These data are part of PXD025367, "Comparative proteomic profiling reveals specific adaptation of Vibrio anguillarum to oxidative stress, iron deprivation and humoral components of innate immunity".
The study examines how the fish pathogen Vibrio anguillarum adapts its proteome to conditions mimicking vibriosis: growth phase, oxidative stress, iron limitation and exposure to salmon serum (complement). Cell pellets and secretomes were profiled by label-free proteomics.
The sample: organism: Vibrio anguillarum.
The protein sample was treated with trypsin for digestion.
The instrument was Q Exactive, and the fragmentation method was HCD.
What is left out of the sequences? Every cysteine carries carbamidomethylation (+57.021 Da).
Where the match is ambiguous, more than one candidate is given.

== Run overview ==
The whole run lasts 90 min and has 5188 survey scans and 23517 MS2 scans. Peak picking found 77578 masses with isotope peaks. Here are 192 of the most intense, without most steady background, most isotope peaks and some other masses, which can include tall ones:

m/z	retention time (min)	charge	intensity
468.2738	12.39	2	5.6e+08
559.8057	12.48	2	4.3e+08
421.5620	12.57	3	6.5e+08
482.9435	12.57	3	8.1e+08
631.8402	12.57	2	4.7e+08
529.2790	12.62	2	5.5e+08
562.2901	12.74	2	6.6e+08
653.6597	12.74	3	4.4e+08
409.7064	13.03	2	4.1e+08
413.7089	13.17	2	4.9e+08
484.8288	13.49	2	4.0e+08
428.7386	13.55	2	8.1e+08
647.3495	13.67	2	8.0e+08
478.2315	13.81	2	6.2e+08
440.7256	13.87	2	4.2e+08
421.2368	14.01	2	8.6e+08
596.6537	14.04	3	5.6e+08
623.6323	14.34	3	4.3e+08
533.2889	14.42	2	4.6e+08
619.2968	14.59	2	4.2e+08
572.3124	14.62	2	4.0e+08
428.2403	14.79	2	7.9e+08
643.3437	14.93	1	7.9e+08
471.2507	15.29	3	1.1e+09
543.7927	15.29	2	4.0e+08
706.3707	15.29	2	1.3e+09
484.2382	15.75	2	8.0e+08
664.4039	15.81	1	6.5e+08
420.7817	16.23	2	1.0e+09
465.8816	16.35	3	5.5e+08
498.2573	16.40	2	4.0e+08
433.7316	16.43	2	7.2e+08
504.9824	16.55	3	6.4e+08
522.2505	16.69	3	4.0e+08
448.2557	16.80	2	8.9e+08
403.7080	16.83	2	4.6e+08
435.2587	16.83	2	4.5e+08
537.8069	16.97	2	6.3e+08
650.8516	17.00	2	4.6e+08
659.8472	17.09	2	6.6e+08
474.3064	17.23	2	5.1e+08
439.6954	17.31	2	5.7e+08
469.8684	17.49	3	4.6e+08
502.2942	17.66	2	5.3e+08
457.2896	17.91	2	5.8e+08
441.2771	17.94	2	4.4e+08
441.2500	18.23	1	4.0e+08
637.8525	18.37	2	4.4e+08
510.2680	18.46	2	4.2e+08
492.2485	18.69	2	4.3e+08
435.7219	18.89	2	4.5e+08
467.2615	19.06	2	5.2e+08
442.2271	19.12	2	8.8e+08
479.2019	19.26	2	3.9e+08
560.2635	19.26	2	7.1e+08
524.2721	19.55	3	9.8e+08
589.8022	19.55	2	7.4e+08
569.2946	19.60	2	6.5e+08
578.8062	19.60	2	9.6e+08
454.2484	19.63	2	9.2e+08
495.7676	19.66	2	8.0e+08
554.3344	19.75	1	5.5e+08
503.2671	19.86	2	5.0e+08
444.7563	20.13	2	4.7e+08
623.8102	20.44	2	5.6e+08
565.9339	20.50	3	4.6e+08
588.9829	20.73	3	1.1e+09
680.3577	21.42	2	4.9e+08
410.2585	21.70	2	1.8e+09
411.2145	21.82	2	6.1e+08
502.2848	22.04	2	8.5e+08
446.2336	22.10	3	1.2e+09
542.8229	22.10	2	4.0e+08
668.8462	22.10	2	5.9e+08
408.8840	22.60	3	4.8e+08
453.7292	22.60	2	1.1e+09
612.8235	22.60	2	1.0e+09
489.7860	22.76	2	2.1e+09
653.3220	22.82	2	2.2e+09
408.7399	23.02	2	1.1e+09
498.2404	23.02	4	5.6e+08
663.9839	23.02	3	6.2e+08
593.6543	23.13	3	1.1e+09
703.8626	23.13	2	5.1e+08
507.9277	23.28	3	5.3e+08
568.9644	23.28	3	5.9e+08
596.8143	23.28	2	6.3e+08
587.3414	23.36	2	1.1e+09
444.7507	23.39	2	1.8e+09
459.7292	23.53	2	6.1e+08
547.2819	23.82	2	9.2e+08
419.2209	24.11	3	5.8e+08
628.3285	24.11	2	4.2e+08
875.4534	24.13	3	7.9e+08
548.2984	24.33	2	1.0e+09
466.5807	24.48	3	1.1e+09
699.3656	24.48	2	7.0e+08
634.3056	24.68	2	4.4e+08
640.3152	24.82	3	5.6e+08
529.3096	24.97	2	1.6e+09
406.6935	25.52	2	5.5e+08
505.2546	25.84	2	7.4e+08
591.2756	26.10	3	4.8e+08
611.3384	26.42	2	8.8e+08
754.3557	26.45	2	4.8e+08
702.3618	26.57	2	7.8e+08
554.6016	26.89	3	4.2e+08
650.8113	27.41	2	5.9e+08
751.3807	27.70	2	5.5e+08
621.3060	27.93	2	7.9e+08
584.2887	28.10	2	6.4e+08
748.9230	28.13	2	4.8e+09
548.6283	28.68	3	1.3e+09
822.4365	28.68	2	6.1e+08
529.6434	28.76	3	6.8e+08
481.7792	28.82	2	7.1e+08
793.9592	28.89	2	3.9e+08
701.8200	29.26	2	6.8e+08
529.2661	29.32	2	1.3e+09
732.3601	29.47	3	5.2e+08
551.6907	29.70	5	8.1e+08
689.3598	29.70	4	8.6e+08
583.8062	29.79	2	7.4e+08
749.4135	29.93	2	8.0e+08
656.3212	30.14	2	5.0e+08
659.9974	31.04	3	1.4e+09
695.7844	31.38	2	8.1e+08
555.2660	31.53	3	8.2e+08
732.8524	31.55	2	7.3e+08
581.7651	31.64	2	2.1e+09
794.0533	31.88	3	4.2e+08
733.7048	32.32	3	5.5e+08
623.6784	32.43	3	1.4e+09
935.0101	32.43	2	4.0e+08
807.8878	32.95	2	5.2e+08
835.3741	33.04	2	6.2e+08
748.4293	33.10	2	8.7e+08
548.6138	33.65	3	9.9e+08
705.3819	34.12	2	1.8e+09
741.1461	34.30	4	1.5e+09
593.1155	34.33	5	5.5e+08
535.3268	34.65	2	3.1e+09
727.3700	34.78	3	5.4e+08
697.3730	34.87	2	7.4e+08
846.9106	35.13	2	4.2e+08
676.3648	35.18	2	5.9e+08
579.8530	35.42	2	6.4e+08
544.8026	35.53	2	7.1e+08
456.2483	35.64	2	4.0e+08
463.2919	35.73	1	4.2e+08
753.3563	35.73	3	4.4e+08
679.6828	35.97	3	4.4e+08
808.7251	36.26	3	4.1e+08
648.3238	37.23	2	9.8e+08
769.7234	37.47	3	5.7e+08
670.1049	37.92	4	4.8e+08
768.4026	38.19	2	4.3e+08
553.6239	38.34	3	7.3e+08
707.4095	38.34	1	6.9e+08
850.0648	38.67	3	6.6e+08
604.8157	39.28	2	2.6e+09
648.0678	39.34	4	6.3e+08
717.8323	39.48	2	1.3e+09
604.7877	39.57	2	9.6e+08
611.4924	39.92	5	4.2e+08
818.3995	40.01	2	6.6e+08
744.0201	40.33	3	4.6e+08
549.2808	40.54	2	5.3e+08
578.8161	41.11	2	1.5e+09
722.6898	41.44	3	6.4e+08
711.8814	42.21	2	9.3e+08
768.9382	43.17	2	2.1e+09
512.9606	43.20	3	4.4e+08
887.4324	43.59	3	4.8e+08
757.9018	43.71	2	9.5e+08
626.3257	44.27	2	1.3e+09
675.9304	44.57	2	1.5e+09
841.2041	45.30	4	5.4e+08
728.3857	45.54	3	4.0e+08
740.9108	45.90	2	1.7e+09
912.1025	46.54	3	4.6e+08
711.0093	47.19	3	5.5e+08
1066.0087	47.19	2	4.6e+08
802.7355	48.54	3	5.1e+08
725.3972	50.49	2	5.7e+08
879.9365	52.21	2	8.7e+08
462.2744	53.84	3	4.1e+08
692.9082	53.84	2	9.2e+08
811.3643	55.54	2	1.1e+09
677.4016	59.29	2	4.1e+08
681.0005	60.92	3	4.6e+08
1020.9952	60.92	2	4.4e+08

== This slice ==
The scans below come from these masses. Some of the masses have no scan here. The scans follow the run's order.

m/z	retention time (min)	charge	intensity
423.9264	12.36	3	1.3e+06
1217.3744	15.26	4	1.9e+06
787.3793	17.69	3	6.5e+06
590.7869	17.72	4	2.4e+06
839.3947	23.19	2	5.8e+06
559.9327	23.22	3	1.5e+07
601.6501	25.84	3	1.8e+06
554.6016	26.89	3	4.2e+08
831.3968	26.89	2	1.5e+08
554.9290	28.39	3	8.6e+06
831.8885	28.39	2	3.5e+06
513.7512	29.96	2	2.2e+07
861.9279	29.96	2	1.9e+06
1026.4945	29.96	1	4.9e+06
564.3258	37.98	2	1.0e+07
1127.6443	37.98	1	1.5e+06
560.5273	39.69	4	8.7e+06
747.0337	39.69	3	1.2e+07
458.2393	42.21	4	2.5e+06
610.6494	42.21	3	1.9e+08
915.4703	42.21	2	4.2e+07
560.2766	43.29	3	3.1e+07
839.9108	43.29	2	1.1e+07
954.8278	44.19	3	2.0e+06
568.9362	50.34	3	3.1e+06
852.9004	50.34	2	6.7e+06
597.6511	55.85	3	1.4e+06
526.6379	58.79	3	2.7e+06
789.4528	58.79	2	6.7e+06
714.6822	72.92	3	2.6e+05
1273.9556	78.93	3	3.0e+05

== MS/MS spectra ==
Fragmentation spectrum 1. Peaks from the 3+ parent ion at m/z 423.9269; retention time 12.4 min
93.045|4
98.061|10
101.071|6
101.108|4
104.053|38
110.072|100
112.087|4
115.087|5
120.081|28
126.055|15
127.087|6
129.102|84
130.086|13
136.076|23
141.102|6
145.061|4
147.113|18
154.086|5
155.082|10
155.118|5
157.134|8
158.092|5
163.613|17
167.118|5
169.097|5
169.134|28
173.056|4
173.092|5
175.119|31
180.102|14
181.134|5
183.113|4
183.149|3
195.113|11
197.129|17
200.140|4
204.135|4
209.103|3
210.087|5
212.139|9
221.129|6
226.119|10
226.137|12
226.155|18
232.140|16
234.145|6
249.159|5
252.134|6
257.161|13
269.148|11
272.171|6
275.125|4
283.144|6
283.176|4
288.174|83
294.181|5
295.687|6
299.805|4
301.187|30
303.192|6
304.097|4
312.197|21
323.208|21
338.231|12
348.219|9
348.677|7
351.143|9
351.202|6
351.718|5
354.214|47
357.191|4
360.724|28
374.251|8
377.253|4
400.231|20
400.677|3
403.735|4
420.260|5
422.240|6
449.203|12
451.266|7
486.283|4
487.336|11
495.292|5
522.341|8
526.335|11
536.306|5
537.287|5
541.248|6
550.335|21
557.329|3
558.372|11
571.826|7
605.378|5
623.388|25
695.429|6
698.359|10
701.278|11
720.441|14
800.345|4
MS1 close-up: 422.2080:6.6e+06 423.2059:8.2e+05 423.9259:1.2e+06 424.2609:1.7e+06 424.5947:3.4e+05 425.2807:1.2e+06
Leading candidate: KAGPPVPPPKPGK 0.99
Annotation:
a1: 101.108
b3-H2O^2: 120.081
y1-H2O: 129.102
y1-NH3: 130.086
y1: 147.113
b4-NH3^2: 169.097
b2-NH3: 183.113
b2: 200.140
y2: 204.135
internal-AGP: 226.119
b5^2: 226.137
internal-GPP: 252.134
b3: 257.161
y3-H2O: 283.176
internal-PPV: 294.181
y3: 301.187
y6^2: 312.197
internal-PPK: 323.208
internal-GPPV: 351.202
b4: 354.214
y7^2: 360.724
internal-PPPK: 420.260
b5: 451.266
a6: 522.341
y5: 526.335
b6: 550.335
y6: 623.388
y7: 720.441

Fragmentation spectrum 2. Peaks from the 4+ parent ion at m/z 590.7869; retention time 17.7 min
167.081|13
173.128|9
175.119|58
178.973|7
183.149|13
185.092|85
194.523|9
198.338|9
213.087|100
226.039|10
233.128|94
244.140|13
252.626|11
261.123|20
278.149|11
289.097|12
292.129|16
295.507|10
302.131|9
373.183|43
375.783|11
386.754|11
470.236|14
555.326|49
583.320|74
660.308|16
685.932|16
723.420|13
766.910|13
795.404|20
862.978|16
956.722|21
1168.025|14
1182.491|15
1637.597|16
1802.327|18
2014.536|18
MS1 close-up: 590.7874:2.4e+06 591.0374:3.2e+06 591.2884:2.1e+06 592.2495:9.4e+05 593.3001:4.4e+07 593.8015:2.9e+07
Leading candidate: RSEPIPDPYQCPSGFSRPNR 0.90
Annotation:
y1: 175.119
b2: 244.140
internal-SGF: 292.129
b3: 373.183
b4: 470.236
a5: 555.326
b5: 583.320
b7: 795.404

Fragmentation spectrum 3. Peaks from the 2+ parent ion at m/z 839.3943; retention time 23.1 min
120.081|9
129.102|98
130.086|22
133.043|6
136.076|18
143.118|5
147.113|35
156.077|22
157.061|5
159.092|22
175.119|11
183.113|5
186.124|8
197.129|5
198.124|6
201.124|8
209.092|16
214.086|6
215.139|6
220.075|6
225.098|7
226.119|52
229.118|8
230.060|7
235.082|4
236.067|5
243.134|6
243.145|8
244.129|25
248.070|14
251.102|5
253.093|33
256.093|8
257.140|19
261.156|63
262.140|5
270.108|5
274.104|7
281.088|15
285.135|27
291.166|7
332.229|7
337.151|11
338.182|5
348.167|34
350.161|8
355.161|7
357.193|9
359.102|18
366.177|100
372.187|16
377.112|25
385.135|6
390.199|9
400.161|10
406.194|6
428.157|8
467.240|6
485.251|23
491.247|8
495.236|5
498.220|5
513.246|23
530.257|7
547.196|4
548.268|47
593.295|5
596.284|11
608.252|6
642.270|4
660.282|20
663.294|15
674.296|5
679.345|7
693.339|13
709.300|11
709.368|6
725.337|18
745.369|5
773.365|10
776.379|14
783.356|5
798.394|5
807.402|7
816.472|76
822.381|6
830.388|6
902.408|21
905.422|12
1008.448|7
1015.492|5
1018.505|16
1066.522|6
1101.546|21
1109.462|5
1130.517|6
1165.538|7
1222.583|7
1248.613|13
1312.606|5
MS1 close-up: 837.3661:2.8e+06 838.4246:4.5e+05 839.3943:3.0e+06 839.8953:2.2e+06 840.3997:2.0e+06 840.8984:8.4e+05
Leading candidate: IDHFM(+15.99)LELDGTENK 0.99
Annotation:
imm. F: 120.081
y1-H2O: 129.102
y1-NH3: 130.086
y1: 147.113
a2: 201.124
internal-LE-CO: 215.139
internal-DH-CO: 225.098
b2: 229.118
internal-LE: 243.134
y2-H2O: 243.145
y2-NH3: 244.129
internal-DH: 253.093
internal-DGT-H2O: 256.093
internal-HF-CO: 257.140
y2: 261.156
internal-DGT: 274.104
internal-HF: 285.135
a3: 338.182
b3-H2O: 348.167
b3: 366.177
y3-H2O: 372.187
y3: 390.199
internal-DHF: 400.161
a4: 485.251
y4: 491.247
b4-H2O: 495.236
b4: 513.246
y5-H2O: 530.257
internal-DHFM(+15.99): 547.196
y5: 548.268
b5-CH4SO: 596.284
b5-H2O: 642.270
b5: 660.282
y6: 663.294
y12-CH4SO^2: 693.339
b6-CH4SO: 709.368
y12^2: 725.337
a6: 745.369
b6: 773.365
y7: 776.379
precursor-H2O^2: 830.388
b7: 902.408
y8: 905.422
b8: 1015.492
y9: 1018.505
b9-CH4SO: 1066.522
y10-CH4SO: 1101.546
b9: 1130.517
y10: 1165.538
y11-CH4SO: 1248.613
y11: 1312.606

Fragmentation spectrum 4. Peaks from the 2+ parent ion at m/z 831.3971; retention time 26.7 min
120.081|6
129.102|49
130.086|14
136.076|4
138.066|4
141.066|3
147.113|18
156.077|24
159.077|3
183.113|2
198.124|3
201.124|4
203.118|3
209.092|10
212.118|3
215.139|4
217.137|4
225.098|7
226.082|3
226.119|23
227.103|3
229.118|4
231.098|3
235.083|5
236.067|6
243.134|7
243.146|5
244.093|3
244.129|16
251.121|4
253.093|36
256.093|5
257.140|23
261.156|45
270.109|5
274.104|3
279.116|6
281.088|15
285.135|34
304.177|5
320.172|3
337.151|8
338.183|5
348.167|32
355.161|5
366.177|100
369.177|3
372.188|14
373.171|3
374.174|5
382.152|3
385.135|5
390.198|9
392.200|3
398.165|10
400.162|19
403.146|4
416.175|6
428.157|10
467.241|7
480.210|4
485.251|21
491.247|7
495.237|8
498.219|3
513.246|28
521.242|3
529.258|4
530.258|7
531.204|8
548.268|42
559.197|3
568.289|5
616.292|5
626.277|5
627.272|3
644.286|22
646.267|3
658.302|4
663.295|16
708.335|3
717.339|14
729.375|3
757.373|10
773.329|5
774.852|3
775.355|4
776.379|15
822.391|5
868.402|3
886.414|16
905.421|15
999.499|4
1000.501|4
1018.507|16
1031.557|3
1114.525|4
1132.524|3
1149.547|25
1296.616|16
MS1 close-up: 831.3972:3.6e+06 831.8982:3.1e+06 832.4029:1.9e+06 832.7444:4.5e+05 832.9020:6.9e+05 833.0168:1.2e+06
Against scan 3, this peptide measures about 15.99 Da lighter. The peaks in common include scan 3's y2, y3, y4, y5, y6, y7, y8 and y9. Moved by the same mass: scan 3's b5 to 644.286, b6 to 757.373, b7 to 886.414, b8 to 999.499, b9 to 1114.525.
Leading candidate: IDHFMLELDGTENK 0.99
Annotation:
imm. F: 120.081
y1-H2O: 129.102
y1-NH3: 130.086
internal-GT-H2O: 141.066
y1: 147.113
internal-GT: 159.077
a2: 201.124
internal-LE-CO: 215.139
internal-DH-CO: 225.098
internal-EN-H2O: 226.082
b2: 229.118
internal-TE: 231.098
internal-LE: 243.134
y2-H2O: 243.146
internal-EN: 244.093
y2-NH3: 244.129
internal-FM-CO: 251.121
internal-DH: 253.093
internal-DGT-H2O: 256.093
internal-HF-CO: 257.140
y2: 261.156
internal-DGT: 274.104
internal-FM: 279.116
internal-HF: 285.135
a3: 338.183
b3-H2O: 348.167
b3: 366.177
y3-H2O: 372.188
y3-NH3: 373.171
internal-MLE: 374.174
y3: 390.198
internal-FML: 392.200
internal-DHF: 400.162
internal-DGTE: 403.146
internal-HFM: 416.175
a4: 485.251
y4: 491.247
b4-H2O: 495.237
b4: 513.246
internal-FMLE: 521.242
internal-HFML: 529.258
y5-H2O: 530.258
internal-DHFM: 531.204
y5: 548.268
a5: 616.292
b5-H2O: 626.277
b5: 644.286
y6-NH3: 646.267
y6: 663.295
y12-H2O^2: 708.335
y12^2: 717.339
a6: 729.375
b6: 757.373
y13^2: 774.852
y13^2+i: 775.355
y7: 776.379
precursor-H2O^2: 822.391
b7-H2O: 868.402
b7: 886.414
y8: 905.421
b8: 999.499
y9-H2O: 1000.501
y9: 1018.507
b9: 1114.525
y10-NH3: 1132.524
y10: 1149.547
y11: 1296.616

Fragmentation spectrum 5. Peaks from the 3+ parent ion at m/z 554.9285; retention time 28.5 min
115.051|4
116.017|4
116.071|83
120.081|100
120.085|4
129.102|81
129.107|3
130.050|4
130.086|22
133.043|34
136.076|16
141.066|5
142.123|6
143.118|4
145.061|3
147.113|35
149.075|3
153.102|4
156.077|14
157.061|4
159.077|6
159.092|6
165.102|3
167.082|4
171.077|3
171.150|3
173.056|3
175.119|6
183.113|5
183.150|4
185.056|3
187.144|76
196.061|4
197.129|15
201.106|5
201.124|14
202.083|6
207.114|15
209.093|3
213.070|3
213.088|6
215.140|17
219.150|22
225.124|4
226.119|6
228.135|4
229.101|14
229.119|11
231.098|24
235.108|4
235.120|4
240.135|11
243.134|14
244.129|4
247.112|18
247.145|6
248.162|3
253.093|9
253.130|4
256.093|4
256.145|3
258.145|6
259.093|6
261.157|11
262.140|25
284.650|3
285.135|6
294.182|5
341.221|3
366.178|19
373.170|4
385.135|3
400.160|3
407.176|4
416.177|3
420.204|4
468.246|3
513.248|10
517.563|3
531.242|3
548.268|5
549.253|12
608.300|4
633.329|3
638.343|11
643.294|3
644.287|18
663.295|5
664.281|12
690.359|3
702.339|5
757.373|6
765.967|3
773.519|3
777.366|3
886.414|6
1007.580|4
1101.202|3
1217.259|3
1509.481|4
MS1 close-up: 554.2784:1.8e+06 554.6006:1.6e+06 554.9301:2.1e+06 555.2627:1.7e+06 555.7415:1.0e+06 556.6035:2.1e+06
Relative to scan 4, this peptide measures about 0.98 Da heavier. Recurring here: scan 4's b2, b3, b4, b5, b6, b7 and y1. Shifted by that mass: scan 4's y2 to 262.140, y5 to 549.253, y6 to 664.281, y7 to 777.366.
Leading candidate: IDHFMLELDGTEN(+0.98)K 0.98
Annotation:
imm. F: 120.081
y1-H2O: 129.102
y1-NH3: 130.086
y1: 147.113
a2: 201.124
b2: 229.119
y2-H2O: 244.129
y2: 262.140
b3: 366.178
y3-H2O: 373.170
internal-DHF: 400.160
internal-HFM: 416.177
b4: 513.248
y5-H2O: 531.242
y5: 549.253
b5: 644.287
y6: 664.281
b6: 757.373
y7: 777.366
b7: 886.414

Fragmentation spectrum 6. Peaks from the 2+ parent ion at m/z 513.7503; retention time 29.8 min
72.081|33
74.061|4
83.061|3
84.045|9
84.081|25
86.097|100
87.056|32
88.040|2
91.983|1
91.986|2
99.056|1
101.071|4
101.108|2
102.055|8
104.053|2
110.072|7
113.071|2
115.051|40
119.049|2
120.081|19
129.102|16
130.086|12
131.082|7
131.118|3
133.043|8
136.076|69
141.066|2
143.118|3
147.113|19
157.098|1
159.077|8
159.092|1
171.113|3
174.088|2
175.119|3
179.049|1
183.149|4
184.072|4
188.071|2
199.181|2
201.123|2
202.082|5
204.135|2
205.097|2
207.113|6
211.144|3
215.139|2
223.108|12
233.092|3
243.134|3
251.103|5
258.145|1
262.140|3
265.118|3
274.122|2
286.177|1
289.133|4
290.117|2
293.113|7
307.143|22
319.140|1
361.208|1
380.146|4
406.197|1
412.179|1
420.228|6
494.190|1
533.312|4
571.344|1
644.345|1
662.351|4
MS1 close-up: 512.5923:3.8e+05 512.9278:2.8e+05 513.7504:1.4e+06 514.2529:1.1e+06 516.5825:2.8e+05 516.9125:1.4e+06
Leading candidate: (+43.01)-ASYELLCK 0.90
Annotation:
imm. E-H2O: 84.045
imm. K-NH3: 84.081
imm. L/I: 86.097
a1: 87.056
imm. K: 101.108
imm. E: 102.055
b1: 115.051
y1-H2O: 129.102
y1-NH3: 130.086
imm. C(cam): 133.043
imm. Y: 136.076
y1: 147.113
a2: 174.088
b2-H2O: 184.072
b2: 202.082
internal-EL-CO: 215.139
internal-SY-CO: 223.108
internal-SY-H2O: 233.092
internal-EL: 243.134
internal-SY: 251.103
internal-YE-CO: 265.118
internal-LC: 274.122
y2-H2O: 289.133
y2-NH3: 290.117
internal-YE: 293.113
y2: 307.143
internal-SYE: 380.146
internal-YEL: 406.197
y3: 420.228
b4: 494.190
y4: 533.312
y5-H2O: 644.345
y5: 662.351

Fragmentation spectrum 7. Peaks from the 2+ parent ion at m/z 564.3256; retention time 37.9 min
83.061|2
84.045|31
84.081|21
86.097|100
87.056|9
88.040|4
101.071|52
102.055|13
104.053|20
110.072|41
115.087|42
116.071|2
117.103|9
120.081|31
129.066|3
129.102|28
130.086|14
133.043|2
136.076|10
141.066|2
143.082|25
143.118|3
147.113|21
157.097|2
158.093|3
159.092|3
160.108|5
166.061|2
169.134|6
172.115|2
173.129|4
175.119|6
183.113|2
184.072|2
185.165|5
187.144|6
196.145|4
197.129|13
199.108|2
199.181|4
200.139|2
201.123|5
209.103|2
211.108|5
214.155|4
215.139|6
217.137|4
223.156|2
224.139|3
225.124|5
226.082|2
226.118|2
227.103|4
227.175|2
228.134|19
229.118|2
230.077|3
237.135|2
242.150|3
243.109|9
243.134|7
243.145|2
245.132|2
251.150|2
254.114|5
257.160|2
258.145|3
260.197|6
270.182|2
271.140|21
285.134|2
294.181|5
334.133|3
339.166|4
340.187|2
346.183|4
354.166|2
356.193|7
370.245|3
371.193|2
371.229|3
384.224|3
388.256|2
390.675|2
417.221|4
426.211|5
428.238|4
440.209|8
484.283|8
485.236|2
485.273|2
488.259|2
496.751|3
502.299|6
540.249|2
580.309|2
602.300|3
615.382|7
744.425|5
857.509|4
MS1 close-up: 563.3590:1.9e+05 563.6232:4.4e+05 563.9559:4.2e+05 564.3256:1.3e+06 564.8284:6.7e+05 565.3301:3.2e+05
Leading candidate: (+43.01)-VQLELNQIK 0.90
Annotation:
imm. E-H2O: 84.045
imm. K-NH3: 84.081
imm. L/I: 86.097
imm. N: 87.056
imm. Q: 101.071
imm. E: 102.055
a1: 115.087
y1-H2O: 129.102
y1-NH3: 130.086
b1: 143.082
y1: 147.113
a2: 243.145
b2-NH3: 254.114
y2: 260.197
b2: 271.140
internal-LNQ: 356.193
y3-H2O: 370.245
internal-QLE: 371.193
y3-NH3: 371.229
b3: 384.224
y3: 388.256
y8-H2O^2: 484.283
internal-ELNQ: 485.236
y4-NH3: 485.273
y4: 502.299
y5: 615.382
y6: 744.425
y7: 857.509

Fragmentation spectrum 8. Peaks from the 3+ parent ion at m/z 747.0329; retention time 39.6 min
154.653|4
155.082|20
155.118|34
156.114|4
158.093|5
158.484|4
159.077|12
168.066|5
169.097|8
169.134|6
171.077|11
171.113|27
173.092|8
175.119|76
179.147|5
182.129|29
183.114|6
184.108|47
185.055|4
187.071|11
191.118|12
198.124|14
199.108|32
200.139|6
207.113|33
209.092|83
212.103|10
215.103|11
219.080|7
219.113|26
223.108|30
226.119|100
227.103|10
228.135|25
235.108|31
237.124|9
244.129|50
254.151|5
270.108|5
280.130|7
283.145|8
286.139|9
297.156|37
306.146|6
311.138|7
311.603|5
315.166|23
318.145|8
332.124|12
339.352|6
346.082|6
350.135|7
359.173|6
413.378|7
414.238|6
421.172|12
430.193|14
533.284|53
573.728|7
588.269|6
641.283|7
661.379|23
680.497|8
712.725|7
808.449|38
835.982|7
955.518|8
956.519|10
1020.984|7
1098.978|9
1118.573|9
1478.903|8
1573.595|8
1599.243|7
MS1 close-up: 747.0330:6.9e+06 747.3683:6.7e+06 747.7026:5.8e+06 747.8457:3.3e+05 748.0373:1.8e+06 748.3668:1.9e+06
Leading candidate: DKADSFAVDATYFFKPNFR 0.99
Annotation:
y1-NH3: 158.093
y1: 175.119
b2-H2O: 226.119
b2-NH3: 227.103
b2: 244.129
internal-AVD: 286.139
b3-H2O: 297.156
internal-SFA: 306.146
b3: 315.166
internal-DSF-H2O: 332.124
internal-DSF: 350.135
internal-PNF: 359.173
internal-ADSF: 421.172
b4: 430.193
y4: 533.284
y5: 661.379
y6: 808.449
y7: 955.518
y8: 1118.573

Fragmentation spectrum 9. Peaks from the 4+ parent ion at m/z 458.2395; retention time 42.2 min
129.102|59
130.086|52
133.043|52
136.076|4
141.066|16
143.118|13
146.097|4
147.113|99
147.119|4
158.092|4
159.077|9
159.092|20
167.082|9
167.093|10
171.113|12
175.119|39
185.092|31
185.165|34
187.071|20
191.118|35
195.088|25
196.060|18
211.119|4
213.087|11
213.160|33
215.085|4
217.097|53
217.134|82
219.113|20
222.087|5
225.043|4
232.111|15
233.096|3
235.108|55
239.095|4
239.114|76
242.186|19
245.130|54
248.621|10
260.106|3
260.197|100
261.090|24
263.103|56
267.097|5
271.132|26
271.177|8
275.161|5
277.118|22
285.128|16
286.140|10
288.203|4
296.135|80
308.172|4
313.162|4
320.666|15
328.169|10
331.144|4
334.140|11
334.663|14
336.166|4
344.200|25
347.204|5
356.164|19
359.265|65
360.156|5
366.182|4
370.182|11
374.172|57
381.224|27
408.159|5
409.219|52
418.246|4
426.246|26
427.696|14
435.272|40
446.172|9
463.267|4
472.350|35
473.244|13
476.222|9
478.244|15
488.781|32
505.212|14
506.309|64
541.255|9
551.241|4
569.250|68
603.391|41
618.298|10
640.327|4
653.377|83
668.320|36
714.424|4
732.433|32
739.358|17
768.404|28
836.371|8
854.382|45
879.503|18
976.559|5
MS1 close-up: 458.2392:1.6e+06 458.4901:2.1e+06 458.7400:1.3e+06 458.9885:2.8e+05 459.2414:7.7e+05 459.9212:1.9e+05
Leading candidate: THGICVADPFEMIVLK 0.99
Annotation:
y1-H2O: 129.102
y1-NH3: 130.086
imm. C(cam): 133.043
y1: 147.113
a2: 211.119
b2: 239.114
y2-H2O: 242.186
y2: 260.197
b5^2: 285.128
internal-VAD: 286.140
b3: 296.135
internal-HGI: 308.172
internal-GIC: 331.144
b6^2: 334.663
internal-MIV: 344.200
y3: 359.265
internal-DPF: 360.156
b7^2: 370.182
internal-PFE: 374.172
a4: 381.224
internal-FEM: 408.159
b4: 409.219
b8^2: 427.696
internal-CVAD: 446.172
y4: 472.350
internal-EMIV: 473.244
b9^2: 476.222
y8^2: 488.781
internal-PFEM: 505.212
a5: 541.255
b5-H2O: 551.241
b5: 569.250
y5: 603.391
internal-PFEMI: 618.298
a6: 640.327
b6: 668.320
y6-H2O: 714.424
y6: 732.433
b7: 739.358
b8-H2O: 836.371
b8: 854.382
y7: 879.503
y8: 976.559

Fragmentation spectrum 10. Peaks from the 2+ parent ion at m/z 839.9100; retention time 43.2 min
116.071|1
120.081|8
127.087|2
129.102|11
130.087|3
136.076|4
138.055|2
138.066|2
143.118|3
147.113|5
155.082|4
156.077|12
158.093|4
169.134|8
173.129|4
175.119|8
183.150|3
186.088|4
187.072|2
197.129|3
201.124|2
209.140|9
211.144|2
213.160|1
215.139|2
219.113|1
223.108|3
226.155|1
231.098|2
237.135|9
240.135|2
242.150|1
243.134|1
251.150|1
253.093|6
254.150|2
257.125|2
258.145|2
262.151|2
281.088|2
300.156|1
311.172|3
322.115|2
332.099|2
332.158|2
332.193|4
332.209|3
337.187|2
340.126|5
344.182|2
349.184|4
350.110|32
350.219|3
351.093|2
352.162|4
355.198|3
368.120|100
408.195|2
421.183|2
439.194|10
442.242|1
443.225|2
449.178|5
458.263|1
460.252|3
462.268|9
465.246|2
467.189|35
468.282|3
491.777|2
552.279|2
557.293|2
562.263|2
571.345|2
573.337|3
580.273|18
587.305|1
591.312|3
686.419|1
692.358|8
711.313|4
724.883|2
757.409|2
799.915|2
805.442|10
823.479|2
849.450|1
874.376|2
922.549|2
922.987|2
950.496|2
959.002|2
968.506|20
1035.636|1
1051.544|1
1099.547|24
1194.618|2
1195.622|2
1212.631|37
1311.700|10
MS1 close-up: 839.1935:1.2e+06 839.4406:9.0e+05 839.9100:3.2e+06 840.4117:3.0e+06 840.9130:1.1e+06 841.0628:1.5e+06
Leading candidate: DDHVLMYLTELSSR 0.99
Annotation:
imm. Y: 136.076
y1-NH3: 158.093
internal-LS-CO: 173.129
y1: 175.119
internal-LT-H2O: 197.129
internal-LS: 201.124
internal-HV-CO: 209.140
internal-VL: 213.160
internal-LT: 215.139
internal-TE: 231.098
internal-HV: 237.135
internal-EL: 243.134
internal-DH: 253.093
y2: 262.151
y3-NH3: 332.158
a3: 340.126
internal-LTE: 344.182
y3: 349.184
b3-H2O: 350.110
internal-HVL: 350.219
internal-DHV: 352.162
b3: 368.120
internal-LMY: 408.195
a4: 439.194
b4-H2O: 449.178
y4: 462.268
internal-DHVL: 465.246
b4: 467.189
a5: 552.279
b5-H2O: 562.263
b5: 580.273
y5: 591.312
y6: 692.358
b6: 711.313
y12^2: 724.883
y7: 805.442
b7: 874.376
y8-H2O: 950.496
y8: 968.506
y9: 1099.547
y10-H2O: 1194.618
y10-H2O+i: 1195.622
y10: 1212.631
y11: 1311.700

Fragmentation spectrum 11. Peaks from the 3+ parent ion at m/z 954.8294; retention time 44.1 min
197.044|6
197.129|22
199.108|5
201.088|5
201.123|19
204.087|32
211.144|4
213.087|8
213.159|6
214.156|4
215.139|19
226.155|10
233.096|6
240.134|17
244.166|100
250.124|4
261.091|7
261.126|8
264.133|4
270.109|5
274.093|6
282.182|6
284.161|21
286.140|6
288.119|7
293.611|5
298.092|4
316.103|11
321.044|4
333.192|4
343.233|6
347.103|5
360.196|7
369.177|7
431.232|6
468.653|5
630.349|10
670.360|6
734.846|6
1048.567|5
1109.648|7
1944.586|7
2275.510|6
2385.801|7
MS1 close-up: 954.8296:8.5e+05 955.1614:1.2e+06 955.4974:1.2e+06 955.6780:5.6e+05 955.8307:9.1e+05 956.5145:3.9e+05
Leading candidate: MEKPLACGEEVSITIQYAIVGETVPK 0.60
Annotation:
y2-H2O: 226.155
a2: 233.096
y2: 244.166
b2: 261.091
internal-GET-H2O: 270.109
internal-PLA: 282.182
internal-VGE: 286.140
internal-GET: 288.119
y3: 343.233
internal-CGE: 347.103
y6: 630.349
b6: 670.360

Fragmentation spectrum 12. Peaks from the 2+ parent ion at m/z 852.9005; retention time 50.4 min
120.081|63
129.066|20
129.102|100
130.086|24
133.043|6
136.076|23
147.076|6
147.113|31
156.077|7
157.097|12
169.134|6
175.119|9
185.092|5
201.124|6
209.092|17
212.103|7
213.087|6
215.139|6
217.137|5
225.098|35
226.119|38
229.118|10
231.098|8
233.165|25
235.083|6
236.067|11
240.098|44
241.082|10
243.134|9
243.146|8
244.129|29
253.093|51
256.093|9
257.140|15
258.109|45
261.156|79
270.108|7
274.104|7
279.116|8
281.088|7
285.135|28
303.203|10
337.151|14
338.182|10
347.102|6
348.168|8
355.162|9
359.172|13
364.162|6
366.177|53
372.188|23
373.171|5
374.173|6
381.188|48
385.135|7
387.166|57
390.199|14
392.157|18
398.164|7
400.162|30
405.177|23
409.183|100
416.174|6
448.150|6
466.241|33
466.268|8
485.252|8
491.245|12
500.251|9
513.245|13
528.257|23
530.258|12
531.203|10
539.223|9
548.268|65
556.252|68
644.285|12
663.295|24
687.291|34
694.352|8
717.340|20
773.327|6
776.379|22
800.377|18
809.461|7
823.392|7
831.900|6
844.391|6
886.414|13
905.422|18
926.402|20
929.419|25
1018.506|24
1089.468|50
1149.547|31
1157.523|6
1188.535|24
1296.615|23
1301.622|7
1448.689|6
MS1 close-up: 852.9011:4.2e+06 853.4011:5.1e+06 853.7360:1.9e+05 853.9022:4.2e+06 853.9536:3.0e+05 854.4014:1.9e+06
Against scan 4, the neutral mass is about 43.01 Da heavier. Recurring here: scan 4's y5, y6, y7, y8, y9, y10, y11 and y12^2. Shifted by that mass: that scan's b3 to 409.183, b4 to 556.252, b5 to 687.291, b6 to 800.377, b7 to 929.419.
Leading candidate: (+43.01)-IDHFMLELDGTENK 0.90
Annotation:
imm. F: 120.081
a1: 129.102
y1-NH3: 130.086
y1: 147.113
b1: 157.097
internal-LD-CO: 201.124
internal-TE-H2O: 213.087
internal-LE-CO: 215.139
internal-DH-CO: 225.098
internal-LD: 229.118
internal-TE: 231.098
internal-LE: 243.134
y2-H2O: 243.146
a2: 244.129
internal-DH: 253.093
internal-DGT-H2O: 256.093
internal-HF-CO: 257.140
y2: 261.156
internal-DGT: 274.104
internal-FM: 279.116
internal-HF: 285.135
y3-H2O: 372.188
y3-NH3: 373.171
internal-MLE: 374.173
a3: 381.188
y3: 390.199
internal-DHF: 400.162
b3: 409.183
internal-HFM: 416.174
y4: 491.245
a4: 528.257
y5-H2O: 530.258
internal-DHFM: 531.203
y5: 548.268
b4: 556.252
y6: 663.295
b5: 687.291
y12^2: 717.340
y7: 776.379
b6: 800.377
precursor-NH3^2: 844.391
y8: 905.422
b7: 929.419
y9: 1018.506
y10: 1149.547
b9: 1157.523
y11: 1296.615

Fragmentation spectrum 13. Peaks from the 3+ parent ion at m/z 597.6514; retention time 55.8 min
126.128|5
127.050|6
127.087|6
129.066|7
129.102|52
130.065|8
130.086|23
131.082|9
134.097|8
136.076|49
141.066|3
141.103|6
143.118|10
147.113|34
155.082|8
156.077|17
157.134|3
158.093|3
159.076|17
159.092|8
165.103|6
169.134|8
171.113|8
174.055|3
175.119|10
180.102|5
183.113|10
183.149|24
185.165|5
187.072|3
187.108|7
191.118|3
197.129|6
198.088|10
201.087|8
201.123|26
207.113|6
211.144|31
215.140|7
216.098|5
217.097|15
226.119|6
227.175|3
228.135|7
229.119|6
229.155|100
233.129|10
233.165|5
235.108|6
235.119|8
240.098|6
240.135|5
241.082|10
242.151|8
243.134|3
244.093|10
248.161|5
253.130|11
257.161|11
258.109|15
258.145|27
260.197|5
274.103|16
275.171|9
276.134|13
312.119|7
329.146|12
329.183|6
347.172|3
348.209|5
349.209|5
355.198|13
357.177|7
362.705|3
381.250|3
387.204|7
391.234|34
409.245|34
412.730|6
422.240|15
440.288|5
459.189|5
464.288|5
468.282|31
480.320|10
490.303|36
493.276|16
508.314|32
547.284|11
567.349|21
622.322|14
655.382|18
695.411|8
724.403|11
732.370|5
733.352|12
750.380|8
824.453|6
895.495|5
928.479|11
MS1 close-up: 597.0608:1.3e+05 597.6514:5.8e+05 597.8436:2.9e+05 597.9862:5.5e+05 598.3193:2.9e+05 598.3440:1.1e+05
Leading candidate: QGADDLLTSDRLMVQK isolated at M+1 0.45; Q(+0.98)GADDLLTSDRLMVQK 0.05
Either deamidation, or the instrument picked a heavier isotope.
Annotation, assuming the first:
y1-H2O: 129.102
y1-NH3: 130.086
y1: 147.113
a2: 158.093
b3-NH3: 240.098
y2-H2O: 257.161
y2-NH3: 258.145
y2: 275.171

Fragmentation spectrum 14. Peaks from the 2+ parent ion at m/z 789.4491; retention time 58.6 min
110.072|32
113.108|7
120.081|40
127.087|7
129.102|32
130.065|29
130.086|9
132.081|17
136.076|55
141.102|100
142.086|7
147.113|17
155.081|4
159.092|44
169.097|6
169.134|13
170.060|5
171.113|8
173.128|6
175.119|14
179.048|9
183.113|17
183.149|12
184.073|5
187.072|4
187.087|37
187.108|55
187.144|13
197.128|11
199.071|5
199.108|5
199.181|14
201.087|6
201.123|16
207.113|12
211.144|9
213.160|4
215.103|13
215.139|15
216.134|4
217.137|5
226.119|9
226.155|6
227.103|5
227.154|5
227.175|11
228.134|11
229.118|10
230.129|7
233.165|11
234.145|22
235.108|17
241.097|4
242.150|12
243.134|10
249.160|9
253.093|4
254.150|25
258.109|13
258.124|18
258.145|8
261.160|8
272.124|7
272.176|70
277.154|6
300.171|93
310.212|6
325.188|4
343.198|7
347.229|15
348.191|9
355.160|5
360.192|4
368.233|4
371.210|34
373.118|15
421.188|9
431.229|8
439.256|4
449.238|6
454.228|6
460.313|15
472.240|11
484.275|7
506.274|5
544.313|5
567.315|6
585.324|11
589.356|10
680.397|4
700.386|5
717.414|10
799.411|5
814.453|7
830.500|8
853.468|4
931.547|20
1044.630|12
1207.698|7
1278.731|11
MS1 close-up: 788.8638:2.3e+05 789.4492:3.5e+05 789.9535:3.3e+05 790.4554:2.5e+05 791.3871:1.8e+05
Leading candidate: LWAYLTIQELLSK 0.99
Annotation:
y1-H2O: 129.102
y1-NH3: 130.086
imm. Y: 136.076
y1: 147.113
imm. W: 159.092
y2-H2O: 216.134
y2: 234.145
a2: 272.176
b2: 300.171
internal-TIQ-H2O: 325.188
internal-TIQ: 343.198
y3: 347.229
internal-AYL: 348.191
b3: 371.210
internal-WAY: 421.188
internal-AYLT: 449.238
y4: 460.313
internal-TIQE: 472.240
internal-IQEL: 484.275
y5: 589.356
y6-NH3: 700.386
y6: 717.414
y7: 830.500
y8: 931.547
y9: 1044.630
y10: 1207.698
y11: 1278.731

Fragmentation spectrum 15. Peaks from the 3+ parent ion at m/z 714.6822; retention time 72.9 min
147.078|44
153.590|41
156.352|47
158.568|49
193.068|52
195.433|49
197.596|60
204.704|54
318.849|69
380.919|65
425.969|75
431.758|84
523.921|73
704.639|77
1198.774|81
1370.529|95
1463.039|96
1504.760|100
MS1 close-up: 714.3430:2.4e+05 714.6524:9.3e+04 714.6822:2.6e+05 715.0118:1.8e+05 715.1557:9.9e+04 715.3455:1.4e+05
Leading candidate: no reliable match

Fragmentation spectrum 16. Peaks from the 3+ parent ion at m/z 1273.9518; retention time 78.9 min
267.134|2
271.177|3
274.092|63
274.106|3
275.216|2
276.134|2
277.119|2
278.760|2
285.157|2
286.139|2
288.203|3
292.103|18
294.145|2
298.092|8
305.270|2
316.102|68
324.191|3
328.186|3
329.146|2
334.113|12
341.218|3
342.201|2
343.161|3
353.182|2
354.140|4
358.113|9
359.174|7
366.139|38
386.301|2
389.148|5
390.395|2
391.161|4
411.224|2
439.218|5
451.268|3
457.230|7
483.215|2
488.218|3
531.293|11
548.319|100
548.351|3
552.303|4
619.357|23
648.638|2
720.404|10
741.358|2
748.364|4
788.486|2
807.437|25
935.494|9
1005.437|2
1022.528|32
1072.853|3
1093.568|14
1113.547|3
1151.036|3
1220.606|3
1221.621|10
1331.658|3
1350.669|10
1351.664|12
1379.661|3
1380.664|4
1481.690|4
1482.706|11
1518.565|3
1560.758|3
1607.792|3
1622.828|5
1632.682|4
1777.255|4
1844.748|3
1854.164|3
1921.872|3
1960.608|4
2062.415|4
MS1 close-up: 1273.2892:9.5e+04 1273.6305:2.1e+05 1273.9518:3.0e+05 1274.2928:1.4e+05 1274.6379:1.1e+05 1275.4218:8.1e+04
Leading candidate: ELVDIFQSHFYGGLNEFIN(+0.98)LMEQASQSTAPYIR isolated at M+1 0.45; ELVDIFQSHFYGGLN(+0.98)EFINLMEQASQSTAPYIR isolated at M+1 0.40
Annotation, assuming the first:
y2-NH3: 271.177
internal-FQ: 276.134
internal-EF: 277.119
internal-GLN: 285.157
y2: 288.203
b3-H2O: 324.191
internal-LVD: 328.186
internal-EQA: 329.146
b3: 342.201
internal-MEQ: 389.148
internal-NEF: 391.161
b4-H2O: 439.218
y3: 451.268
b4: 457.230
y4-NH3: 531.293
y4: 548.319
b5-H2O: 552.303
y5: 619.357
y6: 720.404
y13^2: 741.358
y7: 807.437
y8: 935.494
y9: 1022.528
y10: 1093.568
y22^2: 1220.606
y11: 1221.621
y12: 1350.669
a11: 1351.664
b11: 1379.661
b11+i: 1380.664

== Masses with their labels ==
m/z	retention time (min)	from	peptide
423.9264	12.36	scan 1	KAGPPVPPPKPGK
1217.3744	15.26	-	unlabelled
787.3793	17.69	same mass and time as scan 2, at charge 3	RSEPIPDPYQCPSGFSRPNR
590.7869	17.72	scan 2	RSEPIPDPYQCPSGFSRPNR
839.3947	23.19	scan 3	IDHFM(+15.99)LELDGTENK
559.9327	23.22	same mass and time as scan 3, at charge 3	IDHFM(+15.99)LELDGTENK
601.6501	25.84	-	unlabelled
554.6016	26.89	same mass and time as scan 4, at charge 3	IDHFMLELDGTENK
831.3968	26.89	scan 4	IDHFMLELDGTENK
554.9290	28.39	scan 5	IDHFMLELDGTEN(+0.98)K
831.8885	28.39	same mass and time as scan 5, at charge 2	IDHFMLELDGTEN(+0.98)K
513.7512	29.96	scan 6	(+43.01)-ASYELLCK
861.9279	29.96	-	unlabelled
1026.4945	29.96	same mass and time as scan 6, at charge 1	(+43.01)-ASYELLCK
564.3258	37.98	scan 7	(+43.01)-VQLELNQIK
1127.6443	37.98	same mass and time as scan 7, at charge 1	(+43.01)-VQLELNQIK
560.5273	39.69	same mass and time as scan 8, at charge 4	DKADSFAVDATYFFKPNFR
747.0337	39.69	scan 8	DKADSFAVDATYFFKPNFR
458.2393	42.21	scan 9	THGICVADPFEMIVLK
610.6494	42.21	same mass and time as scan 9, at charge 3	THGICVADPFEMIVLK
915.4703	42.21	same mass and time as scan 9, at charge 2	THGICVADPFEMIVLK
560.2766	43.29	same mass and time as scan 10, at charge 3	DDHVLMYLTELSSR
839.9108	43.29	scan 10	DDHVLMYLTELSSR
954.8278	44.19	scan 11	MEKPLACGEEVSITIQYAIVGETVPK (uncertain)
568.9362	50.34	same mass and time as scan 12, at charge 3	(+43.01)-IDHFMLELDGTENK
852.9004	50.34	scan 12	(+43.01)-IDHFMLELDGTENK
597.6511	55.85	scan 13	QGADDLLTSDRLMVQK isolated at M+1 (only a guess)
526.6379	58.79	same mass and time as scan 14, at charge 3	LWAYLTIQELLSK
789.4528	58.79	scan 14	LWAYLTIQELLSK
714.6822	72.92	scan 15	unlabelled
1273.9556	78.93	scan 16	ELVDIFQSHFYGGLNEFIN(+0.98)LMEQASQSTAPYIR isolated at M+1 (uncertain)